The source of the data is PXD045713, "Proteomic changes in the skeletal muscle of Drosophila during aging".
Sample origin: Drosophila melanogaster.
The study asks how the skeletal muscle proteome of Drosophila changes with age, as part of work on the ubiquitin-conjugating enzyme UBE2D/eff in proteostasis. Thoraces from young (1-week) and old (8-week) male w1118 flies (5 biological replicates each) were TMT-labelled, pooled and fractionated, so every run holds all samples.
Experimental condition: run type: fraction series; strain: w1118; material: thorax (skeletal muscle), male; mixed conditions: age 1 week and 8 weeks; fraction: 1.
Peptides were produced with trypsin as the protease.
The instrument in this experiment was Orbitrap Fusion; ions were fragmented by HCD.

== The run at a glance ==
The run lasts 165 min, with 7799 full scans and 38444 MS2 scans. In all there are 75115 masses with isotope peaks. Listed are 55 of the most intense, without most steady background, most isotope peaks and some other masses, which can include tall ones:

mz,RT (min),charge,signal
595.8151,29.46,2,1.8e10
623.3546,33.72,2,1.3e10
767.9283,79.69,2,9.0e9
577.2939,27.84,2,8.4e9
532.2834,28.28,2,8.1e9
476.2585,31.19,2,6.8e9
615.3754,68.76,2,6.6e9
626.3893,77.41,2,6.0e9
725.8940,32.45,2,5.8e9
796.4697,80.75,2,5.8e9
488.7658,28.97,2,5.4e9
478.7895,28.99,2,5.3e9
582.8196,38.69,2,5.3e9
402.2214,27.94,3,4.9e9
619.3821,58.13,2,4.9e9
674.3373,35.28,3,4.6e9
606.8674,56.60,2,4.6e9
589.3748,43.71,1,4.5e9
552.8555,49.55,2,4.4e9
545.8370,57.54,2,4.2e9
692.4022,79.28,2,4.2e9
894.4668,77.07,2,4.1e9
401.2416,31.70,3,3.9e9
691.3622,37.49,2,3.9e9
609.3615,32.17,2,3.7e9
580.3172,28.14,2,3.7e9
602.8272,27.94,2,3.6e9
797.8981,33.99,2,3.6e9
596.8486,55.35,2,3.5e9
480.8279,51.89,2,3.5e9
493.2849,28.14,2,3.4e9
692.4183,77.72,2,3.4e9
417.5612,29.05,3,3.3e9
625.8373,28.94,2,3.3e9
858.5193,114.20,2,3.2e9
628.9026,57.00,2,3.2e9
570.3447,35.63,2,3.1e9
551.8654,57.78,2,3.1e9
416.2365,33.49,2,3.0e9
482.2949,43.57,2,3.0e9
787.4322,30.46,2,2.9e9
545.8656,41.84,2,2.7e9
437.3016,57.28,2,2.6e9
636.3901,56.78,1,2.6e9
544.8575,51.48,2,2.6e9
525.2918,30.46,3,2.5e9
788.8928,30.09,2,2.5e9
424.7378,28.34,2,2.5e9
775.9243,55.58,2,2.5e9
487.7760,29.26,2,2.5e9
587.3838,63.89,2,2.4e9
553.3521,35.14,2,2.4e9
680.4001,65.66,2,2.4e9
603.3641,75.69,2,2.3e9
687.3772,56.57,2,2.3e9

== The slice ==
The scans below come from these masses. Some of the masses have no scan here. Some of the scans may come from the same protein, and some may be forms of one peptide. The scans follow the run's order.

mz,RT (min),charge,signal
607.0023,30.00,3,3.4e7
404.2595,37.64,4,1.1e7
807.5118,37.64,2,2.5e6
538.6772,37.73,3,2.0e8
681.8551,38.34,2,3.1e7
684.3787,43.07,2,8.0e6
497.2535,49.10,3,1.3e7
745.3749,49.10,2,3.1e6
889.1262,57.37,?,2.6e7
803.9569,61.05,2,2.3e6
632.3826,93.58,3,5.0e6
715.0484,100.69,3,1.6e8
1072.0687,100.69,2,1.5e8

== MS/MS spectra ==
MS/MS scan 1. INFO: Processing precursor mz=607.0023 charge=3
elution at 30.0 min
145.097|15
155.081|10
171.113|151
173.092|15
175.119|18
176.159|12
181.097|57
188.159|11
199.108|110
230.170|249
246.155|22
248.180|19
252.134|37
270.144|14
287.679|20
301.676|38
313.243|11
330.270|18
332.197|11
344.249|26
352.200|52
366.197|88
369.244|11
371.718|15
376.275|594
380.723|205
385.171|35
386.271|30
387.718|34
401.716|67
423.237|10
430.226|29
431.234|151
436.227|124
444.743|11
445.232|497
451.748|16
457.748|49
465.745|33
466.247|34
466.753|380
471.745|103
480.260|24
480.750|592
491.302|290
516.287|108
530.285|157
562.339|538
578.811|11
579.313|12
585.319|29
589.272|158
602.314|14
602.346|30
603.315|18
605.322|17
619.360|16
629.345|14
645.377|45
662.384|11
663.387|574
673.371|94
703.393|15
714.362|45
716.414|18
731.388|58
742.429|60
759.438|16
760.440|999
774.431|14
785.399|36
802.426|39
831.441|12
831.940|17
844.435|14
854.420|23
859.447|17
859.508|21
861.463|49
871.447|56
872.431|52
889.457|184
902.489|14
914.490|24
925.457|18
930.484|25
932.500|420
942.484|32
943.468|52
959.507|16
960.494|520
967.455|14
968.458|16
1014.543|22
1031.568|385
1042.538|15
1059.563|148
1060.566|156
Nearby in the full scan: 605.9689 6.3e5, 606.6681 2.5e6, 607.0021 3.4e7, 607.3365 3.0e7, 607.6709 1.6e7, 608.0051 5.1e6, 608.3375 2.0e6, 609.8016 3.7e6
Rank 1: [TMT6plex]-RSEEASAVPTADK[TMT6plex] (near certain)
Protein: Uncharacterized protein, isoform B (Spar, M9PDX2)
Explained peaks: 145.097: int. TA-CO, 155.081: int. TA-H2O, 171.113: int. AV, 173.092: int. TA, 181.097: int. PT-H2O, 199.108: int. PT, 230.170: cleaved tag, 246.155: y2++, 252.134: int. PTA-H2O, 270.144: int. PTA, 301.676: b3++, 332.197: y4++, 366.197: b4++, 371.718: y5-H2O++, 376.275: y1, 380.723: y5++, 385.171: int. PTAD, 386.271: b1, 401.716: b5++, 436.227: b6-H2O++, 445.232: b6++, 471.745: b7-H2O++, 480.750: b7++, 491.302: y2, 530.285: b8++, 562.339: y3, 578.811: b9++, 579.313: b9++ isotope, 585.319: b3-NH3, 602.346: b3, 645.377: y4-H2O, 663.387: y4, 703.393: a4, 714.362: b4-NH3, 731.388: b4, 742.429: y5-H2O, 760.440: y5, 774.431: a5, 785.399: b5-NH3, 802.426: b5, 859.508: y6, 861.463: a6, 871.447: b6-H2O, 872.431: b6-NH3, 889.457: b6, 932.500: a7, 942.484: b7-H2O, 943.468: b7-NH3, 960.494: b7, 1031.568: a8, 1042.538: b8-NH3, 1059.563: b8, 1060.566: b8 isotope

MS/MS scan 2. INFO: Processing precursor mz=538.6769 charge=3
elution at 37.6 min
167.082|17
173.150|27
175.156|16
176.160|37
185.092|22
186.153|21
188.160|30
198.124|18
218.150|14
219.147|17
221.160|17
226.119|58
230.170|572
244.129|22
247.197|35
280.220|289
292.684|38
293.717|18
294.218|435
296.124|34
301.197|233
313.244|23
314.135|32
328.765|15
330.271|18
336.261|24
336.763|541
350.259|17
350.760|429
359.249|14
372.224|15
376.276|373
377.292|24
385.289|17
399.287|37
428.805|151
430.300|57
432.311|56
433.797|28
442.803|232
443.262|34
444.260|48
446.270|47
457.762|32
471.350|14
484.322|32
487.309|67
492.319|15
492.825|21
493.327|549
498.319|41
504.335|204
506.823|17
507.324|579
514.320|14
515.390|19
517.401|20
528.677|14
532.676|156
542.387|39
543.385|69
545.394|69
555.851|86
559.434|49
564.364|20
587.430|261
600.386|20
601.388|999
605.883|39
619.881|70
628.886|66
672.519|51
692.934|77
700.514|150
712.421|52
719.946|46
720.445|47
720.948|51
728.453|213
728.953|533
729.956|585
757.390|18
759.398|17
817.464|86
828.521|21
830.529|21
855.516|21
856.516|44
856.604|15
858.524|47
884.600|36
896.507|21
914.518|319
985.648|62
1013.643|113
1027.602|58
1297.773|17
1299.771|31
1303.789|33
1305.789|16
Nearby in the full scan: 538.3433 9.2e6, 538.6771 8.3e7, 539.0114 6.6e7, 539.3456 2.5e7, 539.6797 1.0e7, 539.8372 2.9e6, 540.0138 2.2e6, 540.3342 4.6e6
Rank 1: [TMT6plex]-K[TMT6plex]LPSEPQK[TMT6plex] (near certain)
Protein: Uncharacterized protein, isoform C (BcDNA:RE30346, Q9VCD9)
Explained peaks: 167.082: int. PS-H2O, 185.092: int. PS, 198.124: int. PQ-CO, 226.119: int. PQ, 230.170: cleaved tag, 292.684: y3-NH3++, 294.218: b1++, 296.124: int. PSE-H2O, 301.197: y3++, 314.135: int. PSE, 350.760: b2++, 359.249: y1-NH3, 376.276: y1, 399.287: b3++, 433.797: b4-H2O++, 442.803: b4++, 457.762: y6++, 487.309: y2-NH3, 498.319: b5-H2O++, 504.335: y2, 507.324: b5++, 532.676: precursor-H2O+++, 555.851: b6++, 559.434: a1, 587.430: b1, 601.388: y3, 619.881: b7++, 672.519: a2, 700.514: b2, 712.421: y4-H2O, 817.464: y5, 856.604: a4, 884.600: b4, 896.507: y6-H2O, 914.518: y6, 985.648: a5, 1013.643: b5, 1027.602: y7

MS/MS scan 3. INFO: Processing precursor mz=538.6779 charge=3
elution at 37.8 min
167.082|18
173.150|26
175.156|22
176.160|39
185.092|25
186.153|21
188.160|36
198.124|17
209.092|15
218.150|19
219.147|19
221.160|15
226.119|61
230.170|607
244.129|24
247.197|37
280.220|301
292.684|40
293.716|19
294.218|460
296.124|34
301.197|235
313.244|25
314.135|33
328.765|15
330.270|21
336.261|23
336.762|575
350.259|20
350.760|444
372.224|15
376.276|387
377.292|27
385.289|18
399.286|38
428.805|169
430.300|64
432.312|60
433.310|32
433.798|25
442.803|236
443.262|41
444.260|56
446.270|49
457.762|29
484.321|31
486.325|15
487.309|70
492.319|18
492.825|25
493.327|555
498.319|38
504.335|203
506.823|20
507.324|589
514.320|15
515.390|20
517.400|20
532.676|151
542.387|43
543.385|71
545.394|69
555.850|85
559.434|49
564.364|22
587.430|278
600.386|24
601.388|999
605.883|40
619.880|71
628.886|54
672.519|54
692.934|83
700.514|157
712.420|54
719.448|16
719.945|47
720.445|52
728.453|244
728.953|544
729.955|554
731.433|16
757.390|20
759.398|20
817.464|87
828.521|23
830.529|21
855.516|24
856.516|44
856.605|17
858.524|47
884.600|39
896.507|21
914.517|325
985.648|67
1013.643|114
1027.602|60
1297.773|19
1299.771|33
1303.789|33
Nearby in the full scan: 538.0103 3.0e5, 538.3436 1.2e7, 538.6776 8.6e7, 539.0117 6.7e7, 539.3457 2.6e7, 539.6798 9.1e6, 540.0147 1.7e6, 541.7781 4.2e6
Same precursor as scan 2 and at about the same time. Recurring here: that scan's y1, y2, y3, y3++, y5, y6, y6++ and y7.
Rank 1: [TMT6plex]-K[TMT6plex]LPSEPQK[TMT6plex] (near certain)
Protein: Uncharacterized protein, isoform C (BcDNA:RE30346, Q9VCD9)
Explained peaks: 167.082: int. PS-H2O, 185.092: int. PS, 198.124: int. PQ-CO, 226.119: int. PQ, 230.170: cleaved tag, 292.684: y3-NH3++, 294.218: b1++, 296.124: int. PSE-H2O, 301.197: y3++, 314.135: int. PSE, 350.760: b2++, 376.276: y1, 399.286: b3++, 433.798: b4-H2O++, 442.803: b4++, 457.762: y6++, 486.325: y2-H2O, 487.309: y2-NH3, 498.319: b5-H2O++, 504.335: y2, 507.324: b5++, 532.676: precursor-H2O+++, 555.850: b6++, 559.434: a1, 587.430: b1, 601.388: y3, 619.880: b7++, 672.519: a2, 700.514: b2, 712.420: y4-H2O, 817.464: y5, 856.605: a4, 884.600: b4, 896.507: y6-H2O, 914.517: y6, 985.648: a5, 1013.643: b5, 1027.602: y7

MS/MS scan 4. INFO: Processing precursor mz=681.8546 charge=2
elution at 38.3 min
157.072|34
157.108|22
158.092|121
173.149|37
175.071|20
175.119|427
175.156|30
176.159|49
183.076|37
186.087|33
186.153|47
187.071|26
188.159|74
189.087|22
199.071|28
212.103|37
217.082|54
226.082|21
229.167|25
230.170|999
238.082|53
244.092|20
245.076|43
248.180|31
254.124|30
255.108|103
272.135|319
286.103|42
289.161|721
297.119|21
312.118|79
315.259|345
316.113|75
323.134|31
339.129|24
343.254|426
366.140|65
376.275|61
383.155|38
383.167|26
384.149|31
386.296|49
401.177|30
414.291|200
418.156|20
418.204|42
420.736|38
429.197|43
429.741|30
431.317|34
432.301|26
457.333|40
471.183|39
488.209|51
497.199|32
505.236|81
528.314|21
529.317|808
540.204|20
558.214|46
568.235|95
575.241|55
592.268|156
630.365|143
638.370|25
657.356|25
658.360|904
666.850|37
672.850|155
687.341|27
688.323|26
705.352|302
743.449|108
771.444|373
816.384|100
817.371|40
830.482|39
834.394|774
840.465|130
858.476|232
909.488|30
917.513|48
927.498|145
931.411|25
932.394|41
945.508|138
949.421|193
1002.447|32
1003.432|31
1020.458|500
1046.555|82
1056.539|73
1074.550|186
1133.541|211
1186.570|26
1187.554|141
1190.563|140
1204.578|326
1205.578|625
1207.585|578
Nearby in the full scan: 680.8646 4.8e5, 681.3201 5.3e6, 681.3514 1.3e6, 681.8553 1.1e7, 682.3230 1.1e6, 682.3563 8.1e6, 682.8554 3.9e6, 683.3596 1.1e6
Rank 1: [TMT6plex]-LADEISSENR (near certain)
Protein: Nuclear pore complex protein Nup107 (Nup107, Q9V466)
Explained peaks: 157.108: y1-H2O, 158.092: y1-NH3, 175.071: int. SS, 175.119: y1, 187.071: int. AD, 189.087: int. SE-CO, 199.071: int. SE-H2O, 217.082: int. SE, 226.082: int. EN-H2O, 230.170: cleaved tag, 244.092: int. EN, 245.076: int. DE, 272.135: y2-NH3, 289.161: y2, 315.259: a1, 316.113: int. ADE, 343.254: b1, 386.296: a2, 401.177: y3-NH3, 414.291: b2, 418.156: int. SSEN, 418.204: y3, 429.197: int. ADEI, 488.209: y4-NH3, 505.236: y4, 529.317: b3, 575.241: y5-NH3, 592.268: y5, 630.365: a4, 658.360: b4, 672.850: precursor-H2O++, 687.341: y6-H2O, 688.323: y6-NH3, 705.352: y6, 743.449: a5, 771.444: b5, 816.384: y7-H2O, 817.371: y7-NH3, 830.482: a6, 834.394: y7, 840.465: b6-H2O, 858.476: b6, 917.513: a7, 927.498: b7-H2O, 931.411: y8-H2O, 932.394: y8-NH3, 945.508: b7, 949.421: y8, 1002.447: y9-H2O, 1003.432: y9-NH3, 1020.458: y9, 1046.555: a8, 1056.539: b8-H2O, 1074.550: b8

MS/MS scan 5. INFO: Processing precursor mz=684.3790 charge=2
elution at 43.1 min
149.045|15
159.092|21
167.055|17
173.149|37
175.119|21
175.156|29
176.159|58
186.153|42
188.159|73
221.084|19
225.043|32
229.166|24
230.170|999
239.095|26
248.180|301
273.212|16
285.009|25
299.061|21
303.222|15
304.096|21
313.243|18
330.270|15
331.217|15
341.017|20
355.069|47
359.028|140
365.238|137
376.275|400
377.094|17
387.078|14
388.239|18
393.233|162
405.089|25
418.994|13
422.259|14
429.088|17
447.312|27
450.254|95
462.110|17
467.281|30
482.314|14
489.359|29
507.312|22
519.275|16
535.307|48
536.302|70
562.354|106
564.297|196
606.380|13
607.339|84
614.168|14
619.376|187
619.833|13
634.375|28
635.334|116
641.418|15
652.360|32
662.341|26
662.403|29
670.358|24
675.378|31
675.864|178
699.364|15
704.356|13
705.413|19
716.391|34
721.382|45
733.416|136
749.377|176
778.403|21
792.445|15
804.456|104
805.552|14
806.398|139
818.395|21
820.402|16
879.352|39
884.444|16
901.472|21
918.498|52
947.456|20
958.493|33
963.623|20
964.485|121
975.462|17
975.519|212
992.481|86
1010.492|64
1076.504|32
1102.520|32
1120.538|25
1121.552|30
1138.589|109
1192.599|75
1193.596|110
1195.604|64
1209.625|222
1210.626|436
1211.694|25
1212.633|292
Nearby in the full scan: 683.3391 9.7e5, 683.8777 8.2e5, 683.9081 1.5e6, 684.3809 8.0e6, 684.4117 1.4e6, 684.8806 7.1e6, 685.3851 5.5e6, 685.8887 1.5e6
Rank 1: [TMT6plex]-YGNANGWK[TMT6plex] (near certain)
Protein: Serine/threonine-protein phosphatase 6 catalytic subunit (PpV, Q27884)
Explained peaks: 159.092: immonium W, 230.170: cleaved tag, 365.238: a1, 376.275: y1, 393.233: b1, 422.259: a2, 450.254: b2, 536.302: a3, 562.354: y2, 564.297: b3, 607.339: a4, 619.376: y3, 635.334: b4, 675.864: precursor-NH3++, 716.391: y4-NH3, 721.382: a5, 733.416: y4, 749.377: b5, 778.403: a6, 804.456: y5, 806.398: b6, 901.472: y6-NH3, 918.498: y6, 958.493: y7-NH3, 964.485: a7, 975.519: y7, 992.481: b7
Likely also present: [TMT6plex]-TGFVASQAK[TMT6plex] (2+, m/z 683.91): 388.239: b2, 447.312: y2, 535.307: b3, 634.375: b4, 662.403: y4, 705.413: b5, 792.445: b6

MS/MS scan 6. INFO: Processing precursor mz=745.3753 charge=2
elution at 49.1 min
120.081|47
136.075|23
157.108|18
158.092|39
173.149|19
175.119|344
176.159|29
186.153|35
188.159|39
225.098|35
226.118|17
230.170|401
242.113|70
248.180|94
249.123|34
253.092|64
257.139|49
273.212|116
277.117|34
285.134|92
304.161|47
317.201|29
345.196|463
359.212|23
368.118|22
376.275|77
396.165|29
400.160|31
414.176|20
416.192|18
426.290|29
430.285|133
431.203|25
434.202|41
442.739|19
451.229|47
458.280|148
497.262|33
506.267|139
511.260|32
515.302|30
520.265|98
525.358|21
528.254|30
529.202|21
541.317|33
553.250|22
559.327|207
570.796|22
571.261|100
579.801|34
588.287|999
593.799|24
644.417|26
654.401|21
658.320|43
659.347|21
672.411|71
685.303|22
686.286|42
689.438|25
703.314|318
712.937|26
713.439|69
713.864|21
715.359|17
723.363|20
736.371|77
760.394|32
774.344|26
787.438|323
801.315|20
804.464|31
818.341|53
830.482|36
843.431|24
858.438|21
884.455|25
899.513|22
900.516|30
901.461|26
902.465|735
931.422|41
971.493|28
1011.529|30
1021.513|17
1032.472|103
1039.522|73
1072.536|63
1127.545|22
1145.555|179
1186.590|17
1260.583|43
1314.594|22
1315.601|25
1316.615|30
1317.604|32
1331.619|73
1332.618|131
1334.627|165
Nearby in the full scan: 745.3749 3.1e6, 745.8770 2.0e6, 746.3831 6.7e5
Rank 1: [TMT6plex]-DITLDDHFER (near certain)
Protein: MMS19 nucleotide excision repair protein (Mms19, Q95U54)
Explained peaks: 120.081: immonium F, 157.108: y1-H2O, 158.092: y1-NH3, 175.119: y1, 225.098: int. DH-CO, 230.170: cleaved tag, 249.123: int. FE-CO, 253.092: int. DH, 257.139: int. HF-CO, 277.117: int. FE, 285.134: int. HF, 304.161: y2, 317.201: a1, 345.196: b1, 368.118: int. DDH, 396.165: int. HFE-H2O, 400.160: int. DHF, 414.176: int. HFE, 430.285: a2, 434.202: y3-NH3, 451.229: y3, 458.280: b2, 511.260: b7-H2O++, 520.265: b7++, 529.202: int. DHFE, 541.317: b3-H2O, 559.327: b3, 571.261: y4-NH3, 588.287: y4, 593.799: b8++, 644.417: a4, 654.401: b4-H2O, 658.320: b9++, 672.411: b4, 685.303: y5-H2O, 686.286: y5-NH3, 703.314: y5, 736.371: precursor-H2O++, 787.438: b5, 801.315: y6-NH3, 818.341: y6, 884.455: b6-H2O, 902.465: b6, 931.422: y7, 1011.529: a7, 1021.513: b7-H2O, 1032.472: y8, 1039.522: b7, 1127.545: y9-H2O, 1145.555: y9, 1186.590: b8

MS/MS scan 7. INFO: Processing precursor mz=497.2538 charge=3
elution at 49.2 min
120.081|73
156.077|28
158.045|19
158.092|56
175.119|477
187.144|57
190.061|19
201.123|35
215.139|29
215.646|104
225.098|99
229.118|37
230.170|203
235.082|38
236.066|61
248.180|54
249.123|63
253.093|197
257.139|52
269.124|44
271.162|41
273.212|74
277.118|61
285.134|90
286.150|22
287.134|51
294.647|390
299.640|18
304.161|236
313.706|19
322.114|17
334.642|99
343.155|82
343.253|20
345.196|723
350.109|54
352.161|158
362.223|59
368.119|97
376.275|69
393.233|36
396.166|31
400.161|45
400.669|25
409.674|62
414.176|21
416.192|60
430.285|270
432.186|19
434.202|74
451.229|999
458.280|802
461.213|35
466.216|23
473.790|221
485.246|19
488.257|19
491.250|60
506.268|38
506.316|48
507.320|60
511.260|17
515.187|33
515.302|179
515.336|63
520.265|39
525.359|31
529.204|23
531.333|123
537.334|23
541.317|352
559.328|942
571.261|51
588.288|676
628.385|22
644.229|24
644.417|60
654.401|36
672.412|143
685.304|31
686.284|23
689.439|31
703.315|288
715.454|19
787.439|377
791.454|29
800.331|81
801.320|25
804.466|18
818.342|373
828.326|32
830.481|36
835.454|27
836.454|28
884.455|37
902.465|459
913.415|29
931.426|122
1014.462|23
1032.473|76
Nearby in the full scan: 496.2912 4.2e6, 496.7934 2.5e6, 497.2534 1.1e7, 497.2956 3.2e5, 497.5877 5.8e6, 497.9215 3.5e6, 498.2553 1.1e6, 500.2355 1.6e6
Same neutral mass as scan 6, in a different charge state and at about the same time. The peaks in common include that scan's y1, y2, y3, y4, y5, y6, y7 and y8.
Rank 1: [TMT6plex]-DITLDDHFER (near certain)
Protein: MMS19 nucleotide excision repair protein (Mms19, Q95U54)
Explained peaks: 120.081: immonium F, 158.092: y1-NH3, 175.119: y1, 187.144: int. IT-CO, 201.123: int. LD-CO, 215.139: int. IT, 225.098: int. DH-CO, 229.118: int. LD, 230.170: cleaved tag, 249.123: int. FE-CO, 253.093: int. DH, 257.139: int. HF-CO, 277.118: int. FE, 285.134: int. HF, 286.150: y2-H2O, 287.134: y2-NH3, 294.647: y4++, 304.161: y2, 343.155: y5-H2O++, 345.196: b1, 352.161: y5++, 368.119: int. DDH, 396.166: int. HFE-H2O, 400.161: int. DHF, 400.669: y6-H2O++, 409.674: y6++, 414.176: int. HFE, 430.285: a2, 434.202: y3-NH3, 451.229: y3, 458.280: b2, 466.216: y7++, 491.250: precursor-H2O+++, 511.260: b7-H2O++, 515.187: int. DDHF, 520.265: b7++, 529.204: int. DHFE, 531.333: a3, 541.317: b3-H2O, 559.328: b3, 571.261: y4-NH3, 588.288: y4, 644.417: a4, 654.401: b4-H2O, 672.412: b4, 685.304: y5-H2O, 686.284: y5-NH3, 703.315: y5, 787.439: b5, 800.331: y6-H2O, 801.320: y6-NH3, 818.342: y6, 884.455: b6-H2O, 902.465: b6, 913.415: y7-H2O, 931.426: y7, 1014.462: y8-H2O, 1032.473: y8

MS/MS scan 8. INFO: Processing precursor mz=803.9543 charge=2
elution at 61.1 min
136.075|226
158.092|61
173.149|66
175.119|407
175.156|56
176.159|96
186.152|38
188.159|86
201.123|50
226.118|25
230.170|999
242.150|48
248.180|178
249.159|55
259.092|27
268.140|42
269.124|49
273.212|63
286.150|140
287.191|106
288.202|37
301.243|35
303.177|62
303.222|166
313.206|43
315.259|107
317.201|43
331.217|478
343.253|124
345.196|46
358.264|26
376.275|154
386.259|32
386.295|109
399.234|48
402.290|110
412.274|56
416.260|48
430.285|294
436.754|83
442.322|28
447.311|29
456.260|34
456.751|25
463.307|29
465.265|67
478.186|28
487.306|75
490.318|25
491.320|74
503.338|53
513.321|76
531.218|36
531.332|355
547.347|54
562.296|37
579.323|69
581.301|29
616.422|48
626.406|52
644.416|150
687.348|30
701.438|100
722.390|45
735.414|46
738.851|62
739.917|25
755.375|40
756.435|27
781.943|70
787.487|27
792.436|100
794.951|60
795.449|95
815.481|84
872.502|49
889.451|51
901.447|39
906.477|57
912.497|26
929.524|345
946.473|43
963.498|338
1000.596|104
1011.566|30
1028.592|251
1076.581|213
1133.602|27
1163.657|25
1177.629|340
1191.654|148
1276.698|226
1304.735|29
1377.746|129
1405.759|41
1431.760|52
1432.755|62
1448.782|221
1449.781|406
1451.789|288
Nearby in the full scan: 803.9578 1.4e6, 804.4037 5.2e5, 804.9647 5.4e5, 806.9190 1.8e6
Rank 1: [TMT6plex]-TVTIGNGGVYIQR (very likely)
Protein: Baramicin A1 (BaraA1, C0HLZ9)
Explained peaks: 136.075: immonium Y, 158.092: y1-NH3, 175.119: y1, 201.123: int. VT, 230.170: cleaved tag, 242.150: int. IQ, 286.150: y2-NH3, 303.177: y2, 303.222: a1, 331.217: b1, 399.234: y3-NH3, 402.290: a2, 412.274: b2-H2O, 416.260: y3, 430.285: b2, 503.338: a3, 513.321: b3-H2O, 531.332: b3, 562.296: y4-NH3, 579.323: y4, 616.422: a4, 626.406: b4-H2O, 644.416: b4, 701.438: b5, 735.414: y6, 787.487: a6, 792.436: y7, 794.951: precursor-H2O++, 795.449: precursor-NH3++, 815.481: b6, 872.502: b7, 889.451: y8-NH3, 906.477: y8, 912.497: b8-NH3, 929.524: b8, 946.473: y9-NH3, 963.498: y9, 1000.596: a9, 1011.566: b9-NH3, 1028.592: b9, 1076.581: y10, 1163.657: a10, 1177.629: y11, 1191.654: b10, 1276.698: y12, 1304.735: b11

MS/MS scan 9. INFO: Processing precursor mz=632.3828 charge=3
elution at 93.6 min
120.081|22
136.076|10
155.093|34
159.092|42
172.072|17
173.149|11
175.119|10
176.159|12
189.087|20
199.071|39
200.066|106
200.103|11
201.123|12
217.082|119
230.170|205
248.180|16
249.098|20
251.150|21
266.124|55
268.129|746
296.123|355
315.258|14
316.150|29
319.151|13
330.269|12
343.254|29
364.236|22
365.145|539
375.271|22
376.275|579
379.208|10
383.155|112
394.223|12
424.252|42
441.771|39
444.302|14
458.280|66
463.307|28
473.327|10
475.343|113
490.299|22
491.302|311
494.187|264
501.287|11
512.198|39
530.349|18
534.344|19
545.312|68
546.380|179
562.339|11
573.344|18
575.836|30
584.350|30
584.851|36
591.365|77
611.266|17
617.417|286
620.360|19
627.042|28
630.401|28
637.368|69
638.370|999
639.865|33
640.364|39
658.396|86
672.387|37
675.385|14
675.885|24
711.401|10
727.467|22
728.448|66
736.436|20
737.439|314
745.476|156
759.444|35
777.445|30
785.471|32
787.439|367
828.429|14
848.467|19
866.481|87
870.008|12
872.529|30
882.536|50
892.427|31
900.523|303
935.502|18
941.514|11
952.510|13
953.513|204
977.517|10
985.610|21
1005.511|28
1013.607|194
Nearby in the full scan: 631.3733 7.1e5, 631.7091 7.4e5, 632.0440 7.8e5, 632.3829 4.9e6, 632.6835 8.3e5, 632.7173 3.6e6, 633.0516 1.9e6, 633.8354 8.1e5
Rank 1: [TMT6plex]-LDSIELLHQAAVK[TMT6plex] (near certain)
Protein: MMS19 nucleotide excision repair protein (Mms19, Q95U54)
Explained peaks: 230.170: cleaved tag, 315.258: a1, 316.150: int. DSI, 343.254: b1, 364.236: int. LLH, 376.275: y1, 379.208: int. LHQ, 441.771: y6++, 458.280: b2, 475.343: y2, 545.312: b3, 546.380: y3, 575.836: b8++, 617.417: y4, 630.401: a4, 639.865: b9++, 640.364: b9++ isotope, 658.396: b4, 675.385: b10++, 728.448: y5-NH3, 745.476: y5, 759.444: a5, 787.439: b5, 872.529: a6, 882.536: y6, 900.523: b6, 985.610: a7, 1013.607: b7
Likely also present: [TMT6plex]-TIEM[Oxidation]DGLLWGASK[TMT6plex] (3+, m/z 632.35): 444.302: b2, 463.307: y2, 534.344: y3, 573.344: b3, 591.365: y4, 777.445: y5, 892.427: b6, 1005.511: b7

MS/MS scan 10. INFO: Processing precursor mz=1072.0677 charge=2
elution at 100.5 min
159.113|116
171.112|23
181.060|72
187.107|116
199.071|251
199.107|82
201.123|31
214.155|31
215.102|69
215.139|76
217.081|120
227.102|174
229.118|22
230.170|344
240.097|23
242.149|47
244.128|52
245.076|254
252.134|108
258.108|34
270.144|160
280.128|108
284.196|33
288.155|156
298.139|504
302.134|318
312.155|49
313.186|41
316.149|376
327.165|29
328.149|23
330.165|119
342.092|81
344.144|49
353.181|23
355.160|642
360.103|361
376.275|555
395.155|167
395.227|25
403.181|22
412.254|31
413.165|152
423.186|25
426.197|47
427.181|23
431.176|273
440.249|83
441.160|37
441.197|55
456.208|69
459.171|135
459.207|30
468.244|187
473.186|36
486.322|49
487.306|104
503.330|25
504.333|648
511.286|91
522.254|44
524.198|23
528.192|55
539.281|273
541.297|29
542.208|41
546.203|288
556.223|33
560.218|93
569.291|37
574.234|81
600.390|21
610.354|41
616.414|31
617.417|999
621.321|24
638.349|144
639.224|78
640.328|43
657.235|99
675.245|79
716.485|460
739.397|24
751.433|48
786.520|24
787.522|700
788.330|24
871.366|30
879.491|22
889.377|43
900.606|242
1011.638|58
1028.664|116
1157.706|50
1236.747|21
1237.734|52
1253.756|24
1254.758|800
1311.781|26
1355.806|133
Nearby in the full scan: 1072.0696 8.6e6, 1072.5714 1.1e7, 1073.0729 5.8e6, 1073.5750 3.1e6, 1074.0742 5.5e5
Rank 1: [Acetyl]-SSVDEDLTPEQIAVLQK[TMT6plex] (near certain)
Protein: Troponin C, isoform 3 (TpnC73F, P47949)
Explained peaks: 159.113: int. SV-CO, 171.112: int. AV, 187.107: int. SV, 199.071: b2-H2O, 199.107: int. TP, 201.123: int. DL-CO, 214.155: int. QI-CO, 215.102: int. VD, 215.139: int. LT, 217.081: b2, 227.102: int. PE, 229.118: int. DL, 230.170: cleaved tag, 240.097: int. EQ-H2O, 242.149: int. QI, 245.076: int. DE, 258.108: int. EQ, 284.196: int. IAV, 288.155: a3, 298.139: b3-H2O, 302.134: int. SVD, 312.155: int. DLT-H2O, 313.186: int. QIA, 316.149: b3, 328.149: int. TPE, 330.165: int. DLT, 342.092: int. DED-H2O, 344.144: int. VDE, 355.160: int. PEQ, 360.103: int. DED, 376.275: y1, 403.181: a4, 412.254: int. QIAV, 413.165: b4-H2O, 431.176: b4, 456.208: int. TPEQ, 459.171: int. VDED, 459.207: int. EDLT, 468.244: int. PEQI, 473.186: int. DEDL, 486.322: y2-H2O, 487.306: y2-NH3, 504.333: y2, 539.281: int. PEQIA, 542.208: b5-H2O, 560.218: b5, 600.390: y3-NH3, 617.417: y3, 638.349: int. PEQIAV, 657.235: b6-H2O, 675.245: b6, 716.485: y4, 787.522: y5, 788.330: b7, 871.366: b8-H2O, 889.377: b8, 900.606: y6, 1011.638: y7-NH3, 1028.664: y7, 1157.706: y8, 1236.747: y9-H2O, 1237.734: y9-NH3, 1254.758: y9, 1355.806: y10

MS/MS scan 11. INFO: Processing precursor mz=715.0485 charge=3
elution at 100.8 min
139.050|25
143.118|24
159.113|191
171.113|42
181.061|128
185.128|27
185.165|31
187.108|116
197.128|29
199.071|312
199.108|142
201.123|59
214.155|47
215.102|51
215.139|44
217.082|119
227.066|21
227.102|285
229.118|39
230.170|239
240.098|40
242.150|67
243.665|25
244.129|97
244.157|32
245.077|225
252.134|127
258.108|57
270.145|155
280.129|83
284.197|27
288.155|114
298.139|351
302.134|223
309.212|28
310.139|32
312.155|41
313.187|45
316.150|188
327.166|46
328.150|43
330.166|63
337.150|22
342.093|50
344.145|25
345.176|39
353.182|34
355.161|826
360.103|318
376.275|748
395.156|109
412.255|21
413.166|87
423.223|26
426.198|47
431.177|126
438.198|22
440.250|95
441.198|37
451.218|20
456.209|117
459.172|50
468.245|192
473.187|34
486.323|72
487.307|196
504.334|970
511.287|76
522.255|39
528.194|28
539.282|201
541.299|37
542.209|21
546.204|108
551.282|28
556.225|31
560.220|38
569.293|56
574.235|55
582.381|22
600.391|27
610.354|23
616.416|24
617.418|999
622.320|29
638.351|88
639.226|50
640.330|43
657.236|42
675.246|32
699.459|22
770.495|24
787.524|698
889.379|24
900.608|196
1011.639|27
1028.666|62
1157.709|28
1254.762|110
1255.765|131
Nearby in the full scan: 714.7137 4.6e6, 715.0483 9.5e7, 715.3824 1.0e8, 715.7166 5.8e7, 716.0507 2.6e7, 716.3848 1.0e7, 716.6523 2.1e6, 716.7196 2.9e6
The same neutral mass as scan 10, at another charge and at about the same time. The peaks in common include that scan's y1, y2, y3, y5, y6, y7, y8 and y9.
Rank 1: [Acetyl]-SSVDEDLTPEQIAVLQK[TMT6plex] (near certain)
Protein: Troponin C, isoform 3 (TpnC73F, P47949)
Explained peaks: 143.118: int. AV-CO, 159.113: int. SV-CO, 171.113: int. AV, 185.128: int. IA, 187.108: int. SV, 197.128: int. LT-H2O, 199.071: b2-H2O, 199.108: int. TP, 201.123: int. DL-CO, 214.155: int. QI-CO, 215.102: int. VD, 215.139: int. LT, 217.082: b2, 227.066: int. DE-H2O, 227.102: int. PE, 229.118: int. DL, 230.170: cleaved tag, 240.098: int. EQ-H2O, 242.150: int. QI, 244.157: y2-NH3++, 245.077: int. DE, 258.108: int. EQ, 284.197: int. IAV, 288.155: a3, 298.139: b3-H2O, 302.134: int. SVD, 309.212: y3++, 310.139: int. TPE-H2O, 312.155: int. DLT-H2O, 313.187: int. QIA, 316.150: b3, 328.150: int. TPE, 330.166: int. DLT, 337.150: int. PEQ-H2O, 342.093: int. DED-H2O, 344.145: int. VDE, 355.161: int. PEQ, 360.103: int. DED, 376.275: y1, 412.255: int. QIAV, 413.166: b4-H2O, 431.177: b4, 456.209: int. TPEQ, 459.172: int. VDED, 468.245: int. PEQI, 473.187: int. DEDL, 486.323: y2-H2O, 487.307: y2-NH3, 504.334: y2, 539.282: int. PEQIA, 542.209: b5-H2O, 560.220: b5, 600.391: y3-NH3, 617.418: y3, 638.351: int. PEQIAV, 657.236: b6-H2O, 675.246: b6, 699.459: y4-NH3, 770.495: y5-NH3, 787.524: y5, 889.379: b8, 900.608: y6, 1011.639: y7-NH3, 1028.666: y7, 1157.709: y8, 1254.762: y9, 1255.765: y9 isotope

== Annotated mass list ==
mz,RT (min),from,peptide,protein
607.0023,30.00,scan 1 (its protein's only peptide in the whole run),[TMT6plex]-RSEEASAVPTADK[TMT6plex],Spar (rests on one peptide)
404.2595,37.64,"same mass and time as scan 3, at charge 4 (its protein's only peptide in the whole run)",[TMT6plex]-K[TMT6plex]LPSEPQK[TMT6plex],"Uncharacterized protein, isoform C (Q9VCD9) (rests on one peptide)"
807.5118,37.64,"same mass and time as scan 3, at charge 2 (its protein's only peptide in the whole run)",[TMT6plex]-K[TMT6plex]LPSEPQK[TMT6plex],"Uncharacterized protein, isoform C (Q9VCD9) (rests on one peptide)"
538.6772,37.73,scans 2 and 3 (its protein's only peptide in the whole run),[TMT6plex]-K[TMT6plex]LPSEPQK[TMT6plex],"Uncharacterized protein, isoform C (Q9VCD9) (rests on one peptide)"
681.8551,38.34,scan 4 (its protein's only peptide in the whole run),[TMT6plex]-LADEISSENR,Nup107 (rests on one peptide)
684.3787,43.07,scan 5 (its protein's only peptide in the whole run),[TMT6plex]-YGNANGWK[TMT6plex],PpV (rests on one peptide)
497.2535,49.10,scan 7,[TMT6plex]-DITLDDHFER,Mms19
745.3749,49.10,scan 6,[TMT6plex]-DITLDDHFER,Mms19
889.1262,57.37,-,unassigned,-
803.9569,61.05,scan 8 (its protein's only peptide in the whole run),[TMT6plex]-TVTIGNGGVYIQR,BaraA1 (rests on one peptide)
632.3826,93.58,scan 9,[TMT6plex]-LDSIELLHQAAVK[TMT6plex],Mms19
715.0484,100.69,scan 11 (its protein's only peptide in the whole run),[Acetyl]-SSVDEDLTPEQIAVLQK[TMT6plex],TpnC73F (rests on one peptide)
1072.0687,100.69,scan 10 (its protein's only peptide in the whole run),[Acetyl]-SSVDEDLTPEQIAVLQK[TMT6plex],TpnC73F (rests on one peptide)

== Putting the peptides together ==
- Scans 6, 7 and 9: 2 peptides of MMS19 nucleotide excision repair protein (Mms19, Q95U54). These scans cover residues 267-279 and 661-670 of its 959 residues.